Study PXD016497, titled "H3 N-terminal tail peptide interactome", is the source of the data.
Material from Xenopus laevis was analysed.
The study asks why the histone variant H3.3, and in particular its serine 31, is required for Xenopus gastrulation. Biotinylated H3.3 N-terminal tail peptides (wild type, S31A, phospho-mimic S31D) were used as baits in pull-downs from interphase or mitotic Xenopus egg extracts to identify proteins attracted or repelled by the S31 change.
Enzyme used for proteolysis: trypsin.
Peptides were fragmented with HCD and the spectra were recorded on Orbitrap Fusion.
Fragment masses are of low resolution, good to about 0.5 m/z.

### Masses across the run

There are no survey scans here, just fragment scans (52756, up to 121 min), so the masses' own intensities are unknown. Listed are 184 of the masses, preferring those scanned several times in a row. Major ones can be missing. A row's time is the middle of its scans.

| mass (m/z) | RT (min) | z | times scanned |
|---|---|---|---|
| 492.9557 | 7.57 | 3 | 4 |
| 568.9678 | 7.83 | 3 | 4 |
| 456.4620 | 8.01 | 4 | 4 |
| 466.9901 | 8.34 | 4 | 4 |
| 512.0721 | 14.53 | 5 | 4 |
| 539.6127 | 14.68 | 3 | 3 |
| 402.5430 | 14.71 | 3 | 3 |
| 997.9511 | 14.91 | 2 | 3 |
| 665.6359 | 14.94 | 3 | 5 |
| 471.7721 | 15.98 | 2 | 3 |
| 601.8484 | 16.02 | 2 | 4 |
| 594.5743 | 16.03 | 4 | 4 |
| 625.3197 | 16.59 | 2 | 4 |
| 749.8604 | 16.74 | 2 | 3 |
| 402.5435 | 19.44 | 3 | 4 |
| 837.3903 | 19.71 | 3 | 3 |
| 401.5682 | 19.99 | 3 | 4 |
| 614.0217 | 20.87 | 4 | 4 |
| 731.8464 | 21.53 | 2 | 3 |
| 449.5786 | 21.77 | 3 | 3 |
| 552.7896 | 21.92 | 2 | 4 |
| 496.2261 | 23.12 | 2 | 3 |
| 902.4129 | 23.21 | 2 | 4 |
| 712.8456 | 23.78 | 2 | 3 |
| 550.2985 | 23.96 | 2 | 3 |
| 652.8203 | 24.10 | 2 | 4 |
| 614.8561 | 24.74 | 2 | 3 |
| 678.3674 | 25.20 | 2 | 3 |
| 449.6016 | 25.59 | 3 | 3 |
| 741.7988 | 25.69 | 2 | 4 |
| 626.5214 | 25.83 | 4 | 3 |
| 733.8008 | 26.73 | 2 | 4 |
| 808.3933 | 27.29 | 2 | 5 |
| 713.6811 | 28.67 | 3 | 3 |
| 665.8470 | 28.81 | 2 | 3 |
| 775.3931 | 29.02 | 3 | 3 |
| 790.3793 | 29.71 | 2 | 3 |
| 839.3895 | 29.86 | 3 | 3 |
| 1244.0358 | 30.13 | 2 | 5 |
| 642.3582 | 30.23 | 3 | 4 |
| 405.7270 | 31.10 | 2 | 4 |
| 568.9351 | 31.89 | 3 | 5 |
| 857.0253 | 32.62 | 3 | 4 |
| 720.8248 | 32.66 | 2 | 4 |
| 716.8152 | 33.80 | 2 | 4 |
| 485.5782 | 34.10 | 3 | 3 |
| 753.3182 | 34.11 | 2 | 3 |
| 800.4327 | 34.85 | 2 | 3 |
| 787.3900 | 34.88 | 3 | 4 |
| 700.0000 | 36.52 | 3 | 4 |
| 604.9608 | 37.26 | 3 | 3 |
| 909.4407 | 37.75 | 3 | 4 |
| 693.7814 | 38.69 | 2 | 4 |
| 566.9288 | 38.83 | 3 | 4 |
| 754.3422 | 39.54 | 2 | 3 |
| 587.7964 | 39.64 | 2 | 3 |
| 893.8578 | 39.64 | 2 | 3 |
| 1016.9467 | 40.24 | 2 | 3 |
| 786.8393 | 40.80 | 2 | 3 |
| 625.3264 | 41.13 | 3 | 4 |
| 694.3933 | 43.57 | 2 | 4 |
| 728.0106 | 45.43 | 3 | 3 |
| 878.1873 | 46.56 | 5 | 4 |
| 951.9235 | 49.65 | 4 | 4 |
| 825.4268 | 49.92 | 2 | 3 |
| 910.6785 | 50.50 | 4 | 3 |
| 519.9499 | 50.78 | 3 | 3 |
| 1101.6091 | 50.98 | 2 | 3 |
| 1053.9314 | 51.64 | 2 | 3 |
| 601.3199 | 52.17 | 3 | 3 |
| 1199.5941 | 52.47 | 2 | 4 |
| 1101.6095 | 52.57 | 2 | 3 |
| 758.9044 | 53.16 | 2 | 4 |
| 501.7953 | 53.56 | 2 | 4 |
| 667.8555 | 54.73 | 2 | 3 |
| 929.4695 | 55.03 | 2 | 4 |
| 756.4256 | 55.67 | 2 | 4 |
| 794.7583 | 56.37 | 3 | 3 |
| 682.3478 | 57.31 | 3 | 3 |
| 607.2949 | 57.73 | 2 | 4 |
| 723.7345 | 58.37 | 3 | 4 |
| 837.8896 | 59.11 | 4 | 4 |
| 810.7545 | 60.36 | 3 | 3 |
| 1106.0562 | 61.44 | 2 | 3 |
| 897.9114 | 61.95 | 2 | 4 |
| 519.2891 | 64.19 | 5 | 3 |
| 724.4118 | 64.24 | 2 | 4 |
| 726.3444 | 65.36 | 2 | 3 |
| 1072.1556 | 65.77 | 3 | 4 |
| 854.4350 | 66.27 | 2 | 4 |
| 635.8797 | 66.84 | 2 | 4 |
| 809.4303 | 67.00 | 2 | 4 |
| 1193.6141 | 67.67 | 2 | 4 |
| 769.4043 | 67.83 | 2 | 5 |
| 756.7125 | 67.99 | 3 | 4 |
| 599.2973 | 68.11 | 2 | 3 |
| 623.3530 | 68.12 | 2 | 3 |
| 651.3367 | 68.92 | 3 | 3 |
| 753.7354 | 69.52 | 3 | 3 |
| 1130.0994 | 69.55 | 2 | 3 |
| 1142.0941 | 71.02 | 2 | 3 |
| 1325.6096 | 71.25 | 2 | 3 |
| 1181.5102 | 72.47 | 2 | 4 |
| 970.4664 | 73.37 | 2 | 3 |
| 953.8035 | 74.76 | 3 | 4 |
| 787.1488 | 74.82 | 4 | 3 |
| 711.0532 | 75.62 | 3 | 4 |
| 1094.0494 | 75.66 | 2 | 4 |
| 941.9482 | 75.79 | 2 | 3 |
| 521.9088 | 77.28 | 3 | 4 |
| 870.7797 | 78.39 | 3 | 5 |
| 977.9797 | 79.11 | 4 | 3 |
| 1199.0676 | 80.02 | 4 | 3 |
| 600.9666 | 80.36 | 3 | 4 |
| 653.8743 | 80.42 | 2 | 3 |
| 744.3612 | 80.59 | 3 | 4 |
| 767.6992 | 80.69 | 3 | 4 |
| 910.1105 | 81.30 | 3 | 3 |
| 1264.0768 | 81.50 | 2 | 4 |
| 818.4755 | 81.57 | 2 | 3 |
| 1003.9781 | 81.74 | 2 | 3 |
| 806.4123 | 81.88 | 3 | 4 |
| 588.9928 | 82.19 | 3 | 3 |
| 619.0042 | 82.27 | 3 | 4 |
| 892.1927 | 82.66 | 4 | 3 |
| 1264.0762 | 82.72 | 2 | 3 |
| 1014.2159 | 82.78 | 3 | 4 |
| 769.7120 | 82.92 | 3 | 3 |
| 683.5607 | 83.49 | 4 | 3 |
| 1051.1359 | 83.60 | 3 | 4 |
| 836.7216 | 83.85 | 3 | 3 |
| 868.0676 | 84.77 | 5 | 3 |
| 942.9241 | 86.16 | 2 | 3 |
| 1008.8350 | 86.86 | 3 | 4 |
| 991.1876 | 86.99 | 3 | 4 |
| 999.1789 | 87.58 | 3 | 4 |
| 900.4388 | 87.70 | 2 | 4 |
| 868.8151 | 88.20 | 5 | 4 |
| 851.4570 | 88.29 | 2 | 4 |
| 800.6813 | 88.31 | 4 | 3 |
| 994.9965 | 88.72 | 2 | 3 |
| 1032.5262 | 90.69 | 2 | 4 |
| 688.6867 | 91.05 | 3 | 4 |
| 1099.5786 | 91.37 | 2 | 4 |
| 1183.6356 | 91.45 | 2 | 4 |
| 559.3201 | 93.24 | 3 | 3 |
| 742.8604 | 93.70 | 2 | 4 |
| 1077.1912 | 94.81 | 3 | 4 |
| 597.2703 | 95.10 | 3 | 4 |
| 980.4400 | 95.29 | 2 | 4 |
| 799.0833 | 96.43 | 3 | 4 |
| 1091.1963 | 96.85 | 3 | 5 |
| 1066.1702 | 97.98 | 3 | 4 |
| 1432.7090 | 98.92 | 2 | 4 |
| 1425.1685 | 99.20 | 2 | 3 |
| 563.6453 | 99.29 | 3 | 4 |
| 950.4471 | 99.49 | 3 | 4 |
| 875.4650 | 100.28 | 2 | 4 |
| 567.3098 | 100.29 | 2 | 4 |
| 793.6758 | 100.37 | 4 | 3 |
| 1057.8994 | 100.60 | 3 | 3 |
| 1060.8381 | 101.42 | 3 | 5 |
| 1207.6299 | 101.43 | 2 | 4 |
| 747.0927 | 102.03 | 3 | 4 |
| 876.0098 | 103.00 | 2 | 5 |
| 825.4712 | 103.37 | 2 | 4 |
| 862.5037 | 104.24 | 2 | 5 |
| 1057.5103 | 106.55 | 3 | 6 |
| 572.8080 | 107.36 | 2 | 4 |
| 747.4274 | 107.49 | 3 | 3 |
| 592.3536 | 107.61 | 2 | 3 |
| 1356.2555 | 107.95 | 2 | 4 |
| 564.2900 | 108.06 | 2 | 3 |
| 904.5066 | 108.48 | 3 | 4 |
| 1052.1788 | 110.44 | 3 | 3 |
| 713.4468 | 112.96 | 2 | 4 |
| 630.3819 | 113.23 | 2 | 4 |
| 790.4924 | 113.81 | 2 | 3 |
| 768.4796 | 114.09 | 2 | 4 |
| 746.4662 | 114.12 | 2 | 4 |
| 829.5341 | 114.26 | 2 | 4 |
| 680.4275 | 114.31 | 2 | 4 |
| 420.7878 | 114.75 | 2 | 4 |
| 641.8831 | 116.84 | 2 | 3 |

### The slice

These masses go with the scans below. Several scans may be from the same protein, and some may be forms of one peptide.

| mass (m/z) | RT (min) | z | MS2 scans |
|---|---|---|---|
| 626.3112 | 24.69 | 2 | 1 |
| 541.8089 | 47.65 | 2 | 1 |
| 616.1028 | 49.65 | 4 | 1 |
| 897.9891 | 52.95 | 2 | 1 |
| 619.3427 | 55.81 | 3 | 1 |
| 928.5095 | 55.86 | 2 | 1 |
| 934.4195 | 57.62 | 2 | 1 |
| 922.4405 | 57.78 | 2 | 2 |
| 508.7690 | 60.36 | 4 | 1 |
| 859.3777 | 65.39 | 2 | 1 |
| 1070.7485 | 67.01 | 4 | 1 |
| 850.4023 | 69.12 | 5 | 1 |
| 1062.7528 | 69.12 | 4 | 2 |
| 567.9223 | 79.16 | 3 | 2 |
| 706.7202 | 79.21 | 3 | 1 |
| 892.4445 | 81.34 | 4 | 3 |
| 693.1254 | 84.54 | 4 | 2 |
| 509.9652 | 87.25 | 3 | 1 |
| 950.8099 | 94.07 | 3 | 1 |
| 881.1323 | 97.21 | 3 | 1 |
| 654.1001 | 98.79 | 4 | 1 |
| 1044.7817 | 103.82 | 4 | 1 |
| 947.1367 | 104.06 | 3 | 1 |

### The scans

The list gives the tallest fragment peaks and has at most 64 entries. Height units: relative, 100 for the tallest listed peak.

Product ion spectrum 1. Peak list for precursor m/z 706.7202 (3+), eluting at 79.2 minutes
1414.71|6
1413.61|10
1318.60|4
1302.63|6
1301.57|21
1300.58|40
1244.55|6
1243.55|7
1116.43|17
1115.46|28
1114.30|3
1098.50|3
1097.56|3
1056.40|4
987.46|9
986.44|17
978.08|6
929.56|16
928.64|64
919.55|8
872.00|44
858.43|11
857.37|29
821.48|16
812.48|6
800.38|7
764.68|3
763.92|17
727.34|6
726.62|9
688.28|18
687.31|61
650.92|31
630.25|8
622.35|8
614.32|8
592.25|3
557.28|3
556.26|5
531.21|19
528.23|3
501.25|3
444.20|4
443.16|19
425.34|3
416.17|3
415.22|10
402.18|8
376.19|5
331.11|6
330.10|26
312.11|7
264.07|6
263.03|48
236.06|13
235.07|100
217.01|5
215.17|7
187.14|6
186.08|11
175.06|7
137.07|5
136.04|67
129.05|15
Call: YVLTDIIGKEEGIGVENLR (very high, 99%)
Source protein: acetyl-CoA carboxylase (LOC108715603, A0A1L8HZX3)
Fragment assignments: Imm-Y 136.04, y1 175.06, a2 235.07, b2 263.03, b3 376.19, y3 402.18, y11³⁺ 415.22, y4 531.21, b5 592.25, y5 630.25, y12²⁺ 650.92, y6 687.31, y6+i 688.28, y14²⁺ 763.92, y15-H2O²⁺ 812.48, y15²⁺ 821.48, y8 857.37, y8+i 858.43, y16²⁺ 872.00, y17-H2O²⁺ 919.55, y17²⁺ 928.64, y18²⁺ 978.08, y9 986.44, y9+i 987.46, y10-H2O 1097.56, y10 1115.46, y10+i 1116.43, y12 1300.58, y12+i 1301.57, b12 1318.60, y13 1413.61, y13+i 1414.71

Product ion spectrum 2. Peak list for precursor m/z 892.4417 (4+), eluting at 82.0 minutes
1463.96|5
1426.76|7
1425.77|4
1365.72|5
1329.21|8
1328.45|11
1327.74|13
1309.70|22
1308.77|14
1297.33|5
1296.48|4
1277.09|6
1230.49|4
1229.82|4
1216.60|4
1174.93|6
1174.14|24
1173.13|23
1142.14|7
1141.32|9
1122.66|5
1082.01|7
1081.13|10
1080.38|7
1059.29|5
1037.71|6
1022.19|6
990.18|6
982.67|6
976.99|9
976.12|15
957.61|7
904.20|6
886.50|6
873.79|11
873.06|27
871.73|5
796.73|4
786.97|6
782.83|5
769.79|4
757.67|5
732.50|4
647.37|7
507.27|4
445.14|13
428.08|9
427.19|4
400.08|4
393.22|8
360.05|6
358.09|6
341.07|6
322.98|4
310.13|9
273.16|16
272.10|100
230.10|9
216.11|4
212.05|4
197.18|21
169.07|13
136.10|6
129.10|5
Call: DNQSPVPVIPPM[+15.9949]DPVDRQIEFMPTKAPYDPR via the M+1 peak (high, 85%)
Source protein: acetyl-CoA carboxylase (LOC108715603, A0A1L8HZX3)
Fragment assignments: Imm-Y 136.10, b2-H2O 212.05, b2 230.10, y2 272.10, b3-NH3 341.07, b3 358.09, b4-H2O 427.19, b4-NH3 428.08, b4 445.14, y5 647.37, y13²⁺ 782.83, y22³⁺ 873.06, y25³⁺ 976.12, y16²⁺ 982.67, b20²⁺ 1122.66, y22²⁺ 1308.77

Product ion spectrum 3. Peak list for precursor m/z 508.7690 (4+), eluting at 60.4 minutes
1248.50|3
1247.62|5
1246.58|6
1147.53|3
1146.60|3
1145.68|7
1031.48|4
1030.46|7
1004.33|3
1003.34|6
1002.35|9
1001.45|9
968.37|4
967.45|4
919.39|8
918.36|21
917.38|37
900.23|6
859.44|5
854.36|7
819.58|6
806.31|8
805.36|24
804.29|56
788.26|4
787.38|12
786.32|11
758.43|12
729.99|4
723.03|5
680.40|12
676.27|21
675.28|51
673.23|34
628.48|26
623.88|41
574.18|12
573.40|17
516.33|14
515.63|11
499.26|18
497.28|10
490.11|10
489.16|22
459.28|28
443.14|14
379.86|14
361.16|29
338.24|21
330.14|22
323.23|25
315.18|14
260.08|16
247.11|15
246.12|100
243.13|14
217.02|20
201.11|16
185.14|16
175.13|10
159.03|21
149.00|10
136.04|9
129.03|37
Call: MQEKGVITDILEWKDAR (very high, 99%)
Source protein: acetyl-CoA carboxylase (LOC108715603, A0A1L8HZX3)
Fragment assignments: Imm-W 159.03, y1 175.13, y2 246.12, b2 260.08, y5²⁺ or y8-H2O³⁺ 338.24, y3 361.16, y7²⁺ 459.28, y4 489.16, y8²⁺ 515.63, y9²⁺ 573.40, y10²⁺ 623.88, b6 673.23, y5 675.28, y5+i 676.27, y11²⁺ 680.40, y12²⁺ 729.99, y13²⁺ 758.43, b7 786.32, y6-NH3 787.38, y6-NH3+i 788.26, y6 804.29, y6+i 805.36, y7 917.38, y7+i 918.36, y8 1030.46, y8+i 1031.48, y9 1145.68, y9+i 1146.60, y10 1246.58, y10+i 1247.62

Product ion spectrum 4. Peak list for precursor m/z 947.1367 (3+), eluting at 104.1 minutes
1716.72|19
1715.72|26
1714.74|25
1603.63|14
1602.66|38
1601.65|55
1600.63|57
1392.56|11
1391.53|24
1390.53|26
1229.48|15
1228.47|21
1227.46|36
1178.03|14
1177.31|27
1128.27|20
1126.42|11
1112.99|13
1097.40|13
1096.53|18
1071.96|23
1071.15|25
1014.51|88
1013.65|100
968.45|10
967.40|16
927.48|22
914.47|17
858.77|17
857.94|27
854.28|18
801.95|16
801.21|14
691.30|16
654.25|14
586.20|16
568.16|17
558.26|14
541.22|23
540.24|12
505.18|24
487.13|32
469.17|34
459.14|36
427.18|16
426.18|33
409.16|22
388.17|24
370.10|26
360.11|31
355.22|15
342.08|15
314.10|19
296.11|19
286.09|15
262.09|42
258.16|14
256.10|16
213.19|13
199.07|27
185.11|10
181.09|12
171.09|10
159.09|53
Call: GGSWVVIDPTINPLYMELYADKDSR (very high, 99%)
Source protein: acetyl-CoA carboxylase (LOC108715603, A0A1L8HZX3)
Fragment assignments: Imm-W 159.09, y2 262.09, y3-NH3 or a4 360.11, b4-H2O 370.10, b4 388.17, a5 459.14, b5-H2O 469.17, b5 487.13, y4 505.18, a6 558.26, b6-H2O 568.16, b6 586.20, y6 691.30, y13²⁺ 801.21, y7 854.28, y14²⁺ 857.94, y15²⁺ 914.47, y8 967.40, y8+i 968.45, y17²⁺ 1013.65, y18²⁺ 1071.15, y9 1096.53, y9+i 1097.40, y20²⁺ 1177.31, y10 1227.46, y10+i 1228.47, y11 1390.53, y13 1600.63, y13+i 1601.65, y14 1714.74, y14+i 1715.72

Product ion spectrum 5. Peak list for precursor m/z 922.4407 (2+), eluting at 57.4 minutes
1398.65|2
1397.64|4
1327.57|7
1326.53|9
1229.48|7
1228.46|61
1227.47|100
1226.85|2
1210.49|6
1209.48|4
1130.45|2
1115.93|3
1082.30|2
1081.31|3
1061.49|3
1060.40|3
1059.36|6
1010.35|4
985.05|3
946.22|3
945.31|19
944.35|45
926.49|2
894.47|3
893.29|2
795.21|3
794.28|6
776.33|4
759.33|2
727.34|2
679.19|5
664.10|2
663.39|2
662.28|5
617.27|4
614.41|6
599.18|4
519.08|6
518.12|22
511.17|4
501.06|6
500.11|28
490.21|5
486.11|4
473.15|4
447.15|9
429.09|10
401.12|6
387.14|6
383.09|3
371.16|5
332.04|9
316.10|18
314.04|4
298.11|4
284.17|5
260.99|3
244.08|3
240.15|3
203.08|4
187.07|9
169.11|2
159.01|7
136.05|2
Call: SVEMAVPADPANLDSEAK (very high, 99%)
Source protein: acetyl-CoA carboxylase (LOC108715603, A0A1L8HZX3)
Fragment assignments: a2 159.01, b2-H2O 169.11, b2 187.07, b3-H2O 298.11, b3 316.10, b4-H2O 429.09, b4 447.15, a5 490.21, b5-H2O 500.11, b5 518.12, b5+i 519.08, b6-H2O 599.18, y12²⁺ 614.41, b6 617.27, y6 662.28, y6+i 663.39, y7-NH3 759.33, y7 776.33, y9-H2O 926.49, y9 944.35, y9+i 945.31, y10 1059.36, y10+i 1060.40, y11 1130.45, y12-H2O 1209.48, y12-NH3 1210.49, y12 1227.47, y12+i 1228.46, y13 1326.53, y13+i 1327.57, y14 1397.64, y14+i 1398.65

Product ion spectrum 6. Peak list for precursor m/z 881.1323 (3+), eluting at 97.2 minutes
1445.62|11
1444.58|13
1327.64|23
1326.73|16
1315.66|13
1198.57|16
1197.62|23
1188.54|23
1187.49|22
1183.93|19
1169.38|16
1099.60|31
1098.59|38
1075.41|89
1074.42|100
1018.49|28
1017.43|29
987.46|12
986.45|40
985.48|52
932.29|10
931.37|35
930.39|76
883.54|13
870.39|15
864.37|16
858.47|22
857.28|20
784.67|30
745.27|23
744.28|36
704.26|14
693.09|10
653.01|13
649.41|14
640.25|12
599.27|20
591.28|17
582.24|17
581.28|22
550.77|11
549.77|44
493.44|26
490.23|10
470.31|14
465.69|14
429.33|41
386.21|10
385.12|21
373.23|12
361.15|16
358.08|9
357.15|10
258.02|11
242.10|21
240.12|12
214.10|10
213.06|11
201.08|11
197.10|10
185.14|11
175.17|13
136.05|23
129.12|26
Call: RIDPVYIQIVEQLGSPELTEGER (very high, 99%)
Source protein: acetyl-CoA carboxylase (LOC108715603, A0A1L8HZX3)
Fragment assignments: a1 129.12, Imm-Y 136.05, y1 175.17, a2 242.10, a3 357.15, y3 361.15, b3 385.12, b7²⁺ 429.33, y8²⁺ 465.69, y4 490.23, b8²⁺ 493.44, b9²⁺ 549.77, b5 581.28, y5 591.28, b10²⁺ 599.27, y12-H2O²⁺ 649.41, y6 704.26, b6 744.28, b13²⁺ 784.67, b7 857.28, y8 930.39, y8+i 931.37, b8 985.48, b8+i 986.45, y9 1017.43, y10 1074.42, b9 1098.59, b9+i 1099.60, y11 1187.49, b10 1197.62, b10+i 1198.57, y12 1315.66, b11 1326.73, y13 1444.58, y13+i 1445.62

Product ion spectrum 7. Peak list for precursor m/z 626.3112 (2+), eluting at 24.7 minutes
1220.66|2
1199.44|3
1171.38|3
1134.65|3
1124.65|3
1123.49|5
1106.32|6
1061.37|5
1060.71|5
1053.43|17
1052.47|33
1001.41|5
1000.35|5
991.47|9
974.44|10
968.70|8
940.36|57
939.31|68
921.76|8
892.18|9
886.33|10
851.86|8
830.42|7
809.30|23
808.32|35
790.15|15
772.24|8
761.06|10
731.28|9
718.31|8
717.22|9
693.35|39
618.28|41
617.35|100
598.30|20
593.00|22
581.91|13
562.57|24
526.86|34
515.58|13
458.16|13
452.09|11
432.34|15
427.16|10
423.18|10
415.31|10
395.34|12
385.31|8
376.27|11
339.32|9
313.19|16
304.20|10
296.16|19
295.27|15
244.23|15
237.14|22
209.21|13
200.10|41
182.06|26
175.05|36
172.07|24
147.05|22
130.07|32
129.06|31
Call: QAIMDFNKER (very high, 99%)
Source protein: acetyl-CoA carboxylase (LOC108715603, A0A1L8HZX3)
Fragment assignments: a2 172.07, y1 175.05, b2-H2O 182.06, b2 200.10, b3-H2O 295.27, b3-NH3 296.16, y2 304.20, b3 313.19, b4-NH3 427.16, y3 432.34, y8²⁺ 526.86, precursor-H2O²⁺ 617.35, y5 693.35, y6 808.32, y6+i 809.30, y7 939.31, y8 1052.47, y8+i 1053.43, y9 1123.49, y9+i 1124.65

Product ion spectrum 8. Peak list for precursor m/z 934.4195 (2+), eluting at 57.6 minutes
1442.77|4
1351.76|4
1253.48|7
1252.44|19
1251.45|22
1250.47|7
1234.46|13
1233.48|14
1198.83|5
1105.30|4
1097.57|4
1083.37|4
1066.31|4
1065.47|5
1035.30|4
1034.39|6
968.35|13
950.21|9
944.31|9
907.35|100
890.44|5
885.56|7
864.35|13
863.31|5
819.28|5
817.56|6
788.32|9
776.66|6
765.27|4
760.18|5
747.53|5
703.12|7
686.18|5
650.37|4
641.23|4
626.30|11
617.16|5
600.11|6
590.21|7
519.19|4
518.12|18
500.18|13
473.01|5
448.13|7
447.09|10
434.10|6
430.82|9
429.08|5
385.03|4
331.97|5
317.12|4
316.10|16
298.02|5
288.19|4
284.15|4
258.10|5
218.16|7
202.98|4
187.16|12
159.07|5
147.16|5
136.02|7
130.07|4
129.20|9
Against scan 5, the neutral mass is about 23.96 Da heavier. Recurring here: scan 5's b2, b3, b4 and b5. Moved by the same mass, divided by the ion's charge: that scan's y6 to 686.18, y9 to 968.35, y10 to 1083.37, y12 to 1251.45, y12²⁺ to 626.30.
Call: SVEMAVPADPANLDSEAK plus an aluminium ion in place of three protons (+23.958 Da), site not determined (high, 90%)
Source protein: acetyl-CoA carboxylase (LOC108715603, A0A1L8HZX3)
Fragment assignments: y1 147.16, a2 159.07, b2 187.16, y2 218.16, a3 288.19, b3-H2O 298.02, b3 316.10, b4-H2O 429.08, y4 434.10, b4 447.09, b5-H2O 500.18, b5 518.12, b5+i 519.19, y12²⁺ 626.30, y6 686.18, y9 968.35, y10-H2O 1065.47, y10 1083.37, y12-H2O 1233.48, y12 1251.45, y12+i 1252.44

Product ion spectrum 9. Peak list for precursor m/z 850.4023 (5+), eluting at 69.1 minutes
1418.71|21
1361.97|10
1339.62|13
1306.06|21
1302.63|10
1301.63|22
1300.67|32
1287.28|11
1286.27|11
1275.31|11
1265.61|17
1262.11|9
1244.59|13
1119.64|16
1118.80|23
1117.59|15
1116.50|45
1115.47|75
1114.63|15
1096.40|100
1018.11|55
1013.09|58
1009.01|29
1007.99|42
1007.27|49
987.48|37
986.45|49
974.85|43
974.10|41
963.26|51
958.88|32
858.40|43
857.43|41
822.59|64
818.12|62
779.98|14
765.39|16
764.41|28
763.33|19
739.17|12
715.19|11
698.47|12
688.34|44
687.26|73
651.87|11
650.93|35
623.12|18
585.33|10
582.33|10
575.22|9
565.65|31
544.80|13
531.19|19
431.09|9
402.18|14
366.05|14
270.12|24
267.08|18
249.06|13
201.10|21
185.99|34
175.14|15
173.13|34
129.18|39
Call: ISSMNSAHC[+31.9898]EHVEDEGESRYVLTDIIGKEEGIGVENLR (very low, 30%); else ISSM[+31.9898]NSAHCEHVEDEGESRYVLTDIIGKEEGIGVENLR (very low, 5%)
The fragments leave the site open.
Source protein: acetyl-CoA carboxylase (LOC108715603, A0A1L8HZX3), if the peptide is right
Fragment assignments (first sequence): a2 173.13, y1 175.14, b2 201.10, b5²⁺ 267.08, y2-H2O or b3-H2O 270.12, y3 402.18, y4 531.19, y12²⁺ 650.93, y6 687.26, y8 857.43, b9 963.26, y26³⁺ 974.10, y9 986.45, y9+i 987.48, y27³⁺ 1007.27, y10 1115.47, y10+i 1116.50, b22-H2O²⁺ 1244.59, y23-NH3²⁺ or y23-H2O²⁺ 1265.61, y12 1300.67, y12+i 1301.63, b24²⁺ 1361.97

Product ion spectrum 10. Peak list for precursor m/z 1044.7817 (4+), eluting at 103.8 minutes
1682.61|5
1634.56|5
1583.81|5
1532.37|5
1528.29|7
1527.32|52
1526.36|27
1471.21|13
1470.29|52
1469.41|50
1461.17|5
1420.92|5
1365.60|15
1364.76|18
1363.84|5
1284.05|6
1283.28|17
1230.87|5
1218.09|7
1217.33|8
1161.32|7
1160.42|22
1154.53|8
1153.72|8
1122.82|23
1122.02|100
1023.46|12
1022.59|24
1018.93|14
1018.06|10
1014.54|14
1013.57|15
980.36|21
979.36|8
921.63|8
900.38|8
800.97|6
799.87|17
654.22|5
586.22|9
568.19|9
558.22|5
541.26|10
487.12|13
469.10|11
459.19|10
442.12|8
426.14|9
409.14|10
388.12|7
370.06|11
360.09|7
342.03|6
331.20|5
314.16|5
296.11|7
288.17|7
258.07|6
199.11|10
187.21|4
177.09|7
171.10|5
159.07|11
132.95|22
Against scan 4, the neutral mass is about 1336.71 Da heavier. The peaks in common include that scan's b4, b5 and b6. Shifted by that mass, divided by the ion's charge: that scan's y13²⁺ to 1469.41 (y26²⁺ here), y14²⁺ to 1526.36 (y27²⁺ here).
Call: GGSWVVIDPTINPLYMELYADKDSRGGVLEPEGTVEIR (high, 90%)
Source protein: acetyl-CoA carboxylase (LOC108715603, A0A1L8HZX3)
Fragment assignments: Imm-W 159.07, y2 288.17, a4 360.09, b4-H2O 370.06, b4 388.12, a5 459.19, b5-H2O 469.10, b5 487.12, a6 558.22, b6-H2O 568.19, b6 586.22, y15²⁺ 799.87, y8 900.38, y17²⁺ 921.63, b27³⁺ or y18²⁺ 979.36, y27³⁺ 1018.06, y30³⁺ 1122.02, y22²⁺ 1217.33, y33³⁺ 1230.87, y25²⁺ 1420.92, y26²⁺ 1469.41, y27²⁺ 1526.36

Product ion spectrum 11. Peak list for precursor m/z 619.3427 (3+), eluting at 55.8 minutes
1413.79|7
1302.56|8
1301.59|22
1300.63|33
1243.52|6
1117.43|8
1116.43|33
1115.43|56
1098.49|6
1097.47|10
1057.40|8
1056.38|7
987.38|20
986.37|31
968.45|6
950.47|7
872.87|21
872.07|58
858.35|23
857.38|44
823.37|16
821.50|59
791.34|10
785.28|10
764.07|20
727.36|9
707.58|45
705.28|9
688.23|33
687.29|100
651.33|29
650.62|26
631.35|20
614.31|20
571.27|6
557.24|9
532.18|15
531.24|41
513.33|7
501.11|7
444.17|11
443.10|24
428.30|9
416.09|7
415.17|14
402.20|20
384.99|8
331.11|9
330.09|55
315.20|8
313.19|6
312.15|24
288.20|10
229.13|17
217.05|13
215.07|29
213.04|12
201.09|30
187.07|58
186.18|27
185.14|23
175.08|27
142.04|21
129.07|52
Call: ITDIIGKEEGLGVENLR (low, 50%); else LTDIIGKEEGIGVENLR (low, 50%)
The sequence fits with Ile and with Leu.
Source protein: acetyl-CoA carboxylase (LOC108715603, A0A1L8HZX3)
Fragment assignments (first sequence): y1 175.08, a2 187.07, b2 215.07, y2 288.20, b3-H2O 312.15, b3 330.09, y3 402.20, a4 or y11³⁺ 415.17, b4 443.10, y4-H2O 513.33, y4 531.24, y4+i 532.18, b12²⁺ 614.31, y12²⁺ 651.33, y6 687.29, y6+i 688.23, y13²⁺ 707.58, y14²⁺ 764.07, b15²⁺ 785.28, y15²⁺ 821.50, y8 857.38, y8+i 858.35, y16²⁺ 872.07, y9-H2O 968.45, y9 986.37, y9+i 987.38, b10 1056.38, y10-H2O 1097.47, y10 1115.43, y10+i 1116.43, y11 1243.52, y12 1300.63, y12+i 1301.59, y13 1413.79

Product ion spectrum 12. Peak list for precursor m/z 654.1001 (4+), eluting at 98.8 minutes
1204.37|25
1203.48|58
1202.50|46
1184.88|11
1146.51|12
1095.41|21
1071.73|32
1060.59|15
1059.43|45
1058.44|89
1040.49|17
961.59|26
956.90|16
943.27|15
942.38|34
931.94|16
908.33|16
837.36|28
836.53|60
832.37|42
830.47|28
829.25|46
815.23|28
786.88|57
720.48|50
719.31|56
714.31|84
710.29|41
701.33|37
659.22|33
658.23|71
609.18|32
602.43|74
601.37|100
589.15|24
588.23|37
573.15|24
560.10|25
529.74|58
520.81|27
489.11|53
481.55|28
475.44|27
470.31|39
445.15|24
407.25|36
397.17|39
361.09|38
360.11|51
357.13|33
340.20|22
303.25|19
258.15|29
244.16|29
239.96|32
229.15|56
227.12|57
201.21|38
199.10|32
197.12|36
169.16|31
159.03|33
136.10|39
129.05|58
Call: IDPVYIQIVEQLGSPELTEGERK (very high, 99%)
Source protein: acetyl-CoA carboxylase (LOC108715603, A0A1L8HZX3)
Fragment assignments: y1-H2O 129.05, Imm-Y 136.10, b2 229.15, y2 303.25, y6²⁺ 360.11, y4 489.11, y9²⁺ 529.74, y10²⁺ 573.15, b5 588.23, y12²⁺ 658.23, b6 701.33, y6 719.31, y14²⁺ 786.88, b7 829.25, y7 832.37, y15²⁺ 836.53, b8 942.38, b8+i 943.27, y17²⁺ 956.90, y8 961.59, y9-H2O 1040.49, y9 1058.44, y9+i 1059.43, y19²⁺ 1095.41, y11 1202.50

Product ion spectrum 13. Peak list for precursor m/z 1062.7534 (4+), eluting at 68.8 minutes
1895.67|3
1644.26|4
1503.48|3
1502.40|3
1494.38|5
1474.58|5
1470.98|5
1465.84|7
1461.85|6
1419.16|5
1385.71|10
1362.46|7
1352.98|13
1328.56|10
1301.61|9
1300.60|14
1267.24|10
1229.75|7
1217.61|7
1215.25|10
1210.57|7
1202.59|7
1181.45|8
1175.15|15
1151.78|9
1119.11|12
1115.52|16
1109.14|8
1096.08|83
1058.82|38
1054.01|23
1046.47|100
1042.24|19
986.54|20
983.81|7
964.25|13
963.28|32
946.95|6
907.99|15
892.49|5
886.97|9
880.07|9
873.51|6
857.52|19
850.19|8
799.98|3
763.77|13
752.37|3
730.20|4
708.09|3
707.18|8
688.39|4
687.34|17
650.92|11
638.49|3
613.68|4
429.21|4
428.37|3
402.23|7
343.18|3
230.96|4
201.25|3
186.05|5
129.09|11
Compared with scan 1, the neutral mass is about 2129.85 Da heavier. The peaks in common include scan 1's y3, y6, y8, y9, y10, y12, y12²⁺ and y14²⁺.
Call: ISSMNSAHC[+31.9898]EHVEDEGESRYVLTDIIGKEEGIGVENLR (low, 50%); else ISSM[+31.9898]NSAHCEHVEDEGESRYVLTDIIGKEEGIGVENLR (very low, 25%)
The fragments leave the site open.
Source protein: acetyl-CoA carboxylase (LOC108715603, A0A1L8HZX3), if the peptide is right
Fragment assignments (first sequence): b2 201.25, y3 402.23, y8²⁺ 429.21, y12²⁺ 650.92, y6 687.34, y6+i 688.39, y14²⁺ 763.77, y8 857.52, b16²⁺ 880.07, y24-H2O³⁺ 886.97, b24³⁺ 907.99, b9 963.28, b9+i 964.25, y9 986.54, y29³⁺ 1096.08, y10 1115.52, y21²⁺ 1181.45, y12 1300.60, y12+i 1301.61, b12 1328.56, b26-H2O²⁺ 1465.84, b26²⁺ 1474.58, b27-H2O²⁺ 1494.38, b27²⁺ 1503.48

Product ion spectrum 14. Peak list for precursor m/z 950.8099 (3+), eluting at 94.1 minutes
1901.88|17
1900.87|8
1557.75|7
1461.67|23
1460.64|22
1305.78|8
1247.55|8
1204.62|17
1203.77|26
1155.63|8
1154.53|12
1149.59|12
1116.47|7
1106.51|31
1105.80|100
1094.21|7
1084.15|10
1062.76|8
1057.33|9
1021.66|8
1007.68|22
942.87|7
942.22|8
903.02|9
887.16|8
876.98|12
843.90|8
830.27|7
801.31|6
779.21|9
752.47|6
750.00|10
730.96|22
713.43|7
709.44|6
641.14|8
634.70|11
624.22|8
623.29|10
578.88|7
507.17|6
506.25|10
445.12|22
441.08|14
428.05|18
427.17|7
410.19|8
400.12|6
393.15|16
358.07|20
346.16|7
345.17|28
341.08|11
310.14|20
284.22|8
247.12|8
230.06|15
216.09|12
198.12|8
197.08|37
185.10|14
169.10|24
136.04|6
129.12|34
Call: DNQSPVPVIPPMDPVDRQIEFMPTK (very high, 99%)
Source protein: acetyl-CoA carboxylase (LOC108715603, A0A1L8HZX3)
Fragment assignments: y1-H2O 129.12, b2 230.06, b3-NH3 341.08, y3 345.17, b3 358.07, b4-H2O 427.17, b4-NH3 428.05, b4 445.12, y5 623.29, b6 641.14, y12²⁺ 730.96, y6 752.47, y17²⁺ 1007.68, y18²⁺ 1057.33, y19²⁺ 1105.80, b20-NH3²⁺ 1106.51, a11 1116.47, y9 1149.59, y21²⁺ 1203.77, y10-NH3 or y22²⁺ 1247.55, y12 1460.64, y12+i 1461.67, y13-H2O 1557.75, y16 1900.87

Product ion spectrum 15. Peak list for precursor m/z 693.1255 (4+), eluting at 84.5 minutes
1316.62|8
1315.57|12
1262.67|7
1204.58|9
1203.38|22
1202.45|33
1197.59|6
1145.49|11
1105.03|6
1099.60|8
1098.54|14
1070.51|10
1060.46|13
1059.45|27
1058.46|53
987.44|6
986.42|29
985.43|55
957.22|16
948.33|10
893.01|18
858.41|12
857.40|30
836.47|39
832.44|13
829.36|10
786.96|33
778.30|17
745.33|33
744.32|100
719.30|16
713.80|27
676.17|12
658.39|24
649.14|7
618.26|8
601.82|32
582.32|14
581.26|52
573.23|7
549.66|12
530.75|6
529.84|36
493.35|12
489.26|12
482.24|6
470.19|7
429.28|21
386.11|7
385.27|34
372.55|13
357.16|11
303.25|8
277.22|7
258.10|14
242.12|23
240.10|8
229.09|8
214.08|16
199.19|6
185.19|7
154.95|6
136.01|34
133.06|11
Compared with scan 6, the neutral mass is about 128.10 Da heavier. Recurring here: scan 6's b6, b7, b7²⁺, b8, b8²⁺, b9, b9²⁺ and b10. Moved by the same mass: that scan's y1 to 303.25 (y2 here), y3 to 489.26 (y4 here), y4 to 618.26 (y5 here), y5 to 719.30 (y6 here), y6 to 832.44 (y7 here).
Call: RIDPVYIQIVEQLGSPELTEGERK (very high, 99%)
Source protein: acetyl-CoA carboxylase (LOC108715603, A0A1L8HZX3)
Fragment assignments: Imm-Y 136.01, a2 242.12, y2 303.25, a3 357.16, b6²⁺ 372.55, b3 385.27, b3+i 386.11, b7²⁺ 429.28, b4 482.24, y4 489.26, b8²⁺ 493.35, y9²⁺ 529.84, b9²⁺ 549.66, y10²⁺ 573.23, b5 581.26, b5+i 582.32, y11²⁺ 601.82, y5 618.26, y12²⁺ 658.39, y18³⁺ 676.17, y13-NH3²⁺ or y13-H2O²⁺ 713.80, y6 719.30, b6 744.32, b6+i 745.33, y14-NH3²⁺ or y14-H2O²⁺ 778.30, y14²⁺ 786.96, y7 832.44, y15²⁺ 836.47, b7 857.40, b7+i 858.41, y16²⁺ 893.01, y17²⁺ 957.22, b8 985.43, b8+i 986.42, y9 1058.46, y9+i 1059.45, a9 1070.51, b9 1098.54, b9+i 1099.60, y10 1145.49, b10 1197.59, y11 1202.45, y11+i 1203.38, y12 1315.57, y12+i 1316.62

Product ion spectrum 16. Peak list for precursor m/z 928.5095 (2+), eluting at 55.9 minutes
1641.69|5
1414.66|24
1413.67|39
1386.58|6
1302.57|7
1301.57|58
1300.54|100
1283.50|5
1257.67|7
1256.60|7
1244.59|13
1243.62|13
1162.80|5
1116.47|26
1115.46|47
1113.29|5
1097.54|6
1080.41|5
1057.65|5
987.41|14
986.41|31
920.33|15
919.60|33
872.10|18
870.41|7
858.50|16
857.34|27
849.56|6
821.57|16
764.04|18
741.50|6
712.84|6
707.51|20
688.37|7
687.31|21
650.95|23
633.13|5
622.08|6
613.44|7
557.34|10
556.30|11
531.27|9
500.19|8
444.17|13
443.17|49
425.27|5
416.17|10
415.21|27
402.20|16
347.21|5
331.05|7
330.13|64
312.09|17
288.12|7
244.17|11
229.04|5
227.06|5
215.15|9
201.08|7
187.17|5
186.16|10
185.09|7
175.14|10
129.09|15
Call: ITDIIGKEEGLGVENLR (low, 50%); else LTDIIGKEEGIGVENLR (low, 50%)
The sequence fits with Ile and with Leu.
Source protein: acetyl-CoA carboxylase (LOC108715603, A0A1L8HZX3)
Fragment assignments (first sequence): y1 175.14, b2 215.15, y2 288.12, b3-H2O 312.09, b3 330.13, y3 402.20, a4 415.21, b4-H2O 425.27, b4 443.17, b4+i 444.17, b9²⁺ 500.19, y4 531.27, b5 556.30, y12²⁺ 650.95, y6 687.31, y6+i 688.37, y13²⁺ 707.51, b7 741.50, y14²⁺ 764.04, y15²⁺ 821.57, y8 857.34, y8+i 858.50, b8 870.41, y16²⁺ 872.10, precursor-H2O²⁺ 919.60, y9 986.41, y9+i 987.41, y10-H2O 1097.54, y10 1115.46, y10+i 1116.47, y11 1243.62, y11+i 1244.59, y12-NH3 1283.50, y12 1300.54, y12+i 1301.57, y13 1413.67, y13+i 1414.66, y15 1641.69

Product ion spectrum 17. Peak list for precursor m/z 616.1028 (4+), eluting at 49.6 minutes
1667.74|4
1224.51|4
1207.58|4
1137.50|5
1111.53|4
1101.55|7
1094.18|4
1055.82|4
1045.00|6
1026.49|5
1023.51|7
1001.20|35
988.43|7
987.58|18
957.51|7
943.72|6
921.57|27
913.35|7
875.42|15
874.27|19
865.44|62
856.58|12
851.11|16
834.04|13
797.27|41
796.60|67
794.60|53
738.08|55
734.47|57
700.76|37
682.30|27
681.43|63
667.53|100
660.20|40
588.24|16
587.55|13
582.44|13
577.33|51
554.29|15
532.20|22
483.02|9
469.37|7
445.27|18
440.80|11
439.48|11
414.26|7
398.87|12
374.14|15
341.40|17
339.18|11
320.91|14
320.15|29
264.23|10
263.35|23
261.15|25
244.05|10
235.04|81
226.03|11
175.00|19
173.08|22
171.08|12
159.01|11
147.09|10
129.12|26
Call: LGQRVIQVENSHIILTGASALNK (very high, 99%)
Source protein: acetyl-CoA carboxylase (LOC108715603, A0A1L8HZX3)
Fragment assignments: y1-H2O 129.12, y1 147.09, b2 171.08, y2-NH3 244.05, y2 261.15, y3 374.14, y4 445.27, y5 532.20, b5 554.29, y7 660.20, b6 667.53, b12²⁺ 681.43, b21³⁺ 734.47, b13²⁺ 738.08, b14²⁺ 794.60, y16²⁺ 834.04, b15²⁺ 851.11, y9-H2O 856.58, y9 874.27, y10 987.58, y10+i 988.43, b9 1023.51, b20²⁺ 1045.00, b21²⁺ 1101.55, b11-NH3 1207.58, b11 1224.51

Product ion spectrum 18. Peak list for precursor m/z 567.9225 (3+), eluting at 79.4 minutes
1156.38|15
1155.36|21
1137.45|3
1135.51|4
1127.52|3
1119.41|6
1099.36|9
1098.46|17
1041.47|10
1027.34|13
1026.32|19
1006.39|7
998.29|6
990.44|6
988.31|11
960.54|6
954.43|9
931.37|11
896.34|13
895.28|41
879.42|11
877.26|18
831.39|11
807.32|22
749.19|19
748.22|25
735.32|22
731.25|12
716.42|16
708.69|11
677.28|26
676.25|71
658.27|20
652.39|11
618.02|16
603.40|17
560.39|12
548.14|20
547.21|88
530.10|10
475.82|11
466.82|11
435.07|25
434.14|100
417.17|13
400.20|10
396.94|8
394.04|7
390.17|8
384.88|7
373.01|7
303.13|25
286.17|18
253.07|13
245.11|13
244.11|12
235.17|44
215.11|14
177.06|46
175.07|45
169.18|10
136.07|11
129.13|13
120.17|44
Call: GFFDHGSFMEIMQR (very high, 99%)
Source protein: acetyl-CoA carboxylase (LOC108715603, A0A1L8HZX3)
Fragment assignments: Imm-F 120.17, y1 175.07, a2 177.06, y2 303.13, y3 434.14, y3+i 435.07, y4 547.21, y4+i 548.14, y5-H2O 658.27, y5 676.25, y5+i 677.28, b7 748.22, y6 807.32, b8-H2O 877.26, b8 895.28, b8+i 896.34, y7 954.43, b9 1026.32, b9+i 1027.34, y8 1041.47, y9 1098.46, y9+i 1099.36, b10-H2O 1137.45, b10 1155.36, b10+i 1156.38

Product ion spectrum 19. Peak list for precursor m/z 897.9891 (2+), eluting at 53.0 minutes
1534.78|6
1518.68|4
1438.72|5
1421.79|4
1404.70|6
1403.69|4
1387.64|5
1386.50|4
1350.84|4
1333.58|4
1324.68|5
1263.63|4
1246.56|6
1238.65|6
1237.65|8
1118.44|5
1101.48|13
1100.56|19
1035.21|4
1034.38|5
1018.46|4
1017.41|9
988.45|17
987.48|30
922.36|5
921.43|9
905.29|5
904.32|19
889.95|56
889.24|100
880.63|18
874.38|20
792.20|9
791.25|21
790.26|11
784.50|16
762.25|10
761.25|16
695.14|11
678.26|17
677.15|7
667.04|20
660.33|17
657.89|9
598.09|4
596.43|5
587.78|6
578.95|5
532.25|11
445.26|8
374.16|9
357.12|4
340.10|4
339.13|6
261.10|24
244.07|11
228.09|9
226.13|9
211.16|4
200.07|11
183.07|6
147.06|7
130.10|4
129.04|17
Relative to scan 17, the neutral mass is about 666.42 Da lighter. Shared peaks include scan 17's y1, y2, y3, y4, y5, y7, y9 and y10.
Call: QVENSHIILTGASALNK (very high, 99%)
Source protein: acetyl-CoA carboxylase (LOC108715603, A0A1L8HZX3)
Fragment assignments: y1-H2O 129.04, y1 147.06, a2 200.07, b2-NH3 211.16, b2 228.09, y2-NH3 244.07, y2 261.10, b3-H2O 339.13, y3 374.16, y4 445.26, y5 532.25, y7 660.33, b6-H2O 677.15, b6-NH3 678.26, b6 695.14, y8 761.25, y8+i 762.25, y15²⁺ 784.50, b7-H2O 790.26, b7-NH3 791.25, b7-NH3+i 792.20, y9 874.38, precursor-H2O²⁺ 889.24, precursor-NH3²⁺ 889.95, b8-NH3 904.32, b8-NH3+i 905.29, b8 921.43, b8+i 922.36, y10 987.48, y10+i 988.45, b9-NH3 1017.41, b9-NH3+i 1018.46, b9 1034.38, y11 1100.56, y11+i 1101.48, b10-NH3 1118.44, y12 1237.65, y12+i 1238.65, b12-NH3 1246.56, b12 1263.63, y13 1324.68, b13-NH3 1333.58, b14-H2O 1403.69, b14-NH3 1404.70, y14 1438.72, b15 1534.78

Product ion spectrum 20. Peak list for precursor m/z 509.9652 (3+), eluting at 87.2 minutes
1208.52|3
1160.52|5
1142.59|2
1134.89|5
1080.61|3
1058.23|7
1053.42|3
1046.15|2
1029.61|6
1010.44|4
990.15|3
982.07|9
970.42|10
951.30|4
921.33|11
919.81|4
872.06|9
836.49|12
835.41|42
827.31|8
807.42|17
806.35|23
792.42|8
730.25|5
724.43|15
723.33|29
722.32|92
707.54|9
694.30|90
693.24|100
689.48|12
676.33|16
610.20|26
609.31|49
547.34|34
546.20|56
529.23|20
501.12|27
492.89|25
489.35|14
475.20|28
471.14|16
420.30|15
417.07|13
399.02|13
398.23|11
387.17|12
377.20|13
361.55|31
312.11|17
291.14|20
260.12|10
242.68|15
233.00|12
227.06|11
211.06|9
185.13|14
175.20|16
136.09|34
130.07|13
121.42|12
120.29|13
Call: ERLPLLIFANWR (very high, 98%)
Source protein: acetyl-CoA carboxylase (LOC108715603, A0A1L8HZX3)
Fragment assignments: b6²⁺ 361.55, b3 399.02, y3 475.20, y4-NH3 529.23, y4 546.20, b5 609.31, b5+i 610.20, y5-NH3 676.33, y5 693.24, b6 722.32, b6+i 723.33, y6 806.35, b7 835.41, b7+i 836.49

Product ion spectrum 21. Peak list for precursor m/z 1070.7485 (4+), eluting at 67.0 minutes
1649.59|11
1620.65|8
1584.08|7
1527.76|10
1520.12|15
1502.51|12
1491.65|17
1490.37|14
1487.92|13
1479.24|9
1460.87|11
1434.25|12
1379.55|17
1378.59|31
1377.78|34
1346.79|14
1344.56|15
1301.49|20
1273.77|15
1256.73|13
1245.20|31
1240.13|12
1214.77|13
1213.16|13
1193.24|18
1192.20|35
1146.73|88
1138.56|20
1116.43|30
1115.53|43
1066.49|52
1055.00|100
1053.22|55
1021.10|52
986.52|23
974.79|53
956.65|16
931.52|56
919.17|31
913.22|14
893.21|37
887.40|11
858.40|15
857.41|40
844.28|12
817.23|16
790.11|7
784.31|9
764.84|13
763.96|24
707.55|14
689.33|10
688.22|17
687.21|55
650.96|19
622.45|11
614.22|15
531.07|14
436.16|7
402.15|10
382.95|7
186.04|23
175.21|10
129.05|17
Relative to scan 1, this peptide measures about 2161.83 Da heavier. Shared peaks include that scan's y1, y3, y6, y8, y9, y10, y12²⁺ and y14²⁺.
Call: ISSM[+15.9949]NSAHC[+47.9847]EHVEDEGESRYVLTDIIGKEEGIGVENLR (moderate, 70%)
Source protein: acetyl-CoA carboxylase (LOC108715603, A0A1L8HZX3), if the peptide is right
Fragment assignments: y1 175.21, y3 402.15, y4 or b5-H2O 531.07, y11²⁺ or b11-H2O²⁺ 622.45, y12²⁺ 650.96, y6 687.21, y6+i 688.22, y14²⁺ 763.96, b8 844.28, y8 857.41, y8+i 858.40, y24³⁺ 893.21, b24³⁺ 919.17, y25³⁺ 931.52, b25³⁺ 956.65, y9 986.52, y28³⁺ 1053.22, precursor-H2O⁴⁺ 1066.49, y10 1115.53, y10+i 1116.43, y31³⁺ 1192.20, b21²⁺ 1213.16, b24²⁺ 1377.78, b25²⁺ 1434.25, y26²⁺ 1460.87

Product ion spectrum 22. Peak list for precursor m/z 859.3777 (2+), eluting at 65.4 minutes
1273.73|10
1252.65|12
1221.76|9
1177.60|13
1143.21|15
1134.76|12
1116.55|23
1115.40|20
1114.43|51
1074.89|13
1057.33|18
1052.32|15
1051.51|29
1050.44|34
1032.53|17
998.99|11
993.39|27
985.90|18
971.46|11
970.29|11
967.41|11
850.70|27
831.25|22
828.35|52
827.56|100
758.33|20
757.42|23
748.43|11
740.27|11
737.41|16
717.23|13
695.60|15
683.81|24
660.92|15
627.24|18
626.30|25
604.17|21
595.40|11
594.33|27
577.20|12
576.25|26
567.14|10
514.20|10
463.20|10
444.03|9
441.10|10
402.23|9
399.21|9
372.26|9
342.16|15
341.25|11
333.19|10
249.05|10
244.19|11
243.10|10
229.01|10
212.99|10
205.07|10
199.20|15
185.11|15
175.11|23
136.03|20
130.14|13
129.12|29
Against scan 18, this peptide measures about 16.00 Da heavier. Recurring here: that scan's y1. Moved by the same mass: that scan's y7 to 970.29, y8 to 1057.33, y9 to 1114.43.
Call: GFFDHGSFMEIM[+15.9949]QR (low, 50%); else GFFDHGSFM[+15.9949]EIMQR (low, 45%)
The fragments leave the site open.
Source protein: acetyl-CoA carboxylase (LOC108715603, A0A1L8HZX3)
Fragment assignments (first sequence): y1 175.11, b2 205.07, a5 576.25, b5 604.17, y10²⁺ 626.30, y11²⁺ 683.81, b7 or y12-H2O²⁺ 748.43, y12²⁺ 757.42, y7 970.29, y8 1057.33, y9 1114.43, y9+i 1115.40

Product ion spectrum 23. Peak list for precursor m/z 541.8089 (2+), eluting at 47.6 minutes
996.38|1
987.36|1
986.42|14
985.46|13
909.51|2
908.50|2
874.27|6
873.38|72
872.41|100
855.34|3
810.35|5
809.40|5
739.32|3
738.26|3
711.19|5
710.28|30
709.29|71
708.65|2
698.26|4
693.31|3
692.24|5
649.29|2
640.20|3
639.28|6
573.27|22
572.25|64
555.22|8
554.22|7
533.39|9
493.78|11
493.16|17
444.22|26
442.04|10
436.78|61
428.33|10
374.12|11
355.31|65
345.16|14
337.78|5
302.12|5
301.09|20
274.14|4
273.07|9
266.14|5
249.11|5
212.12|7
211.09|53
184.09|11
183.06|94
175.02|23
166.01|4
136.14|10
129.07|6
Call: PIYHQVAVR (very high, 99%)
Source protein: acetyl-CoA carboxylase (LOC108715603, A0A1L8HZX3)
Fragment assignments: Imm-Y 136.14, y1 175.02, a2 183.06, b2 211.09, y2 274.14, y3 345.16, y6²⁺ 355.31, b3 374.12, y7²⁺ 436.78, y4 444.22, y8²⁺ 493.78, y5-H2O 554.22, y5-NH3 555.22, y5 572.25, y5+i 573.27, b5 639.28, b5+i 640.20, y6-NH3 692.24, y6-NH3+i 693.31, y6 709.29, y6+i 710.28, b6 738.26, b7 809.40, y7-NH3 855.34, y7 872.41, y7+i 873.38, b8 908.50, y8 985.46

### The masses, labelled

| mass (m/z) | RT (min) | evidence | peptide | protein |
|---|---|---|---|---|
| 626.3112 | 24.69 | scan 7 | QAIMDFNKER | acetyl-CoA carboxylase (A0A1L8HZX3) |
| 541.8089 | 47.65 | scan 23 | PIYHQVAVR | acetyl-CoA carboxylase (A0A1L8HZX3) |
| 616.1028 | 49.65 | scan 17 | LGQRVIQVENSHIILTGASALNK | acetyl-CoA carboxylase (A0A1L8HZX3) |
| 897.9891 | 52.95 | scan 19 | QVENSHIILTGASALNK | acetyl-CoA carboxylase (A0A1L8HZX3) |
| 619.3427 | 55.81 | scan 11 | ITDIIGKEEGLGVENLR (I or L uncertain) | acetyl-CoA carboxylase (A0A1L8HZX3) |
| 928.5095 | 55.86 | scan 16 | ITDIIGKEEGLGVENLR (I or L uncertain) | acetyl-CoA carboxylase (A0A1L8HZX3) |
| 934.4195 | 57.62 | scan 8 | SVEMAVPADPANLDSEAK plus an aluminium ion in place of three protons (+23.958 Da), site not determined | acetyl-CoA carboxylase (A0A1L8HZX3) |
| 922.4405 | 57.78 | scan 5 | SVEMAVPADPANLDSEAK | acetyl-CoA carboxylase (A0A1L8HZX3) |
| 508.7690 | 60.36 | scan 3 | MQEKGVITDILEWKDAR | acetyl-CoA carboxylase (A0A1L8HZX3) |
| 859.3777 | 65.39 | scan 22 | GFFDHGSFMEIM[+15.9949]QR (site uncertain) | acetyl-CoA carboxylase (A0A1L8HZX3) |
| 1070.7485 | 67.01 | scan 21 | ISSM[+15.9949]NSAHC[+47.9847]EHVEDEGESRYVLTDIIGKEEGIGVENLR (uncertain) | acetyl-CoA carboxylase (A0A1L8HZX3), if the peptide is right |
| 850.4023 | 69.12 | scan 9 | ISSMNSAHC[+31.9898]EHVEDEGESRYVLTDIIGKEEGIGVENLR (only a guess) | acetyl-CoA carboxylase (A0A1L8HZX3), if the peptide is right |
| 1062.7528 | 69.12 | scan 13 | ISSMNSAHC[+31.9898]EHVEDEGESRYVLTDIIGKEEGIGVENLR (uncertain) | acetyl-CoA carboxylase (A0A1L8HZX3), if the peptide is right |
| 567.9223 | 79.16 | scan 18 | GFFDHGSFMEIMQR | acetyl-CoA carboxylase (A0A1L8HZX3) |
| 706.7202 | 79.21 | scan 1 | YVLTDIIGKEEGIGVENLR | acetyl-CoA carboxylase (A0A1L8HZX3) |
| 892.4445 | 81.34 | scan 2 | DNQSPVPVIPPM[+15.9949]DPVDRQIEFMPTKAPYDPR via the M+1 peak | acetyl-CoA carboxylase (A0A1L8HZX3) |
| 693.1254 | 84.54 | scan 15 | RIDPVYIQIVEQLGSPELTEGERK | acetyl-CoA carboxylase (A0A1L8HZX3) |
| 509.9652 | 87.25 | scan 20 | ERLPLLIFANWR | acetyl-CoA carboxylase (A0A1L8HZX3) |
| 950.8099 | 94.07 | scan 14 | DNQSPVPVIPPMDPVDRQIEFMPTK | acetyl-CoA carboxylase (A0A1L8HZX3) |
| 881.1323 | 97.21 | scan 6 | RIDPVYIQIVEQLGSPELTEGER | acetyl-CoA carboxylase (A0A1L8HZX3) |
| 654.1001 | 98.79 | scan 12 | IDPVYIQIVEQLGSPELTEGERK | acetyl-CoA carboxylase (A0A1L8HZX3) |
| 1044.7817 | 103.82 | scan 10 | GGSWVVIDPTINPLYMELYADKDSRGGVLEPEGTVEIR | acetyl-CoA carboxylase (A0A1L8HZX3) |
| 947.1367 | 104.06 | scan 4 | GGSWVVIDPTINPLYMELYADKDSR | acetyl-CoA carboxylase (A0A1L8HZX3) |

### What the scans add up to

- Scans 1, 2, 3, 4, 5, 6, 7, 8, 10, 11, 12, 14, 15, 16, 17, 18, 19, 20, 22 and 23: 17 peptides of acetyl-CoA carboxylase (LOC108715603, A0A1L8HZX3). These scans cover residues 1859-1877, 1913-1935, 1984-2014, 2032-2045, 2071-2088, 2107-2126, 2169-2206, 2218-2241, 2256-2264 and 2275-2291 of its 2426 residues. Scans 9, 13 and 21 may belong here too.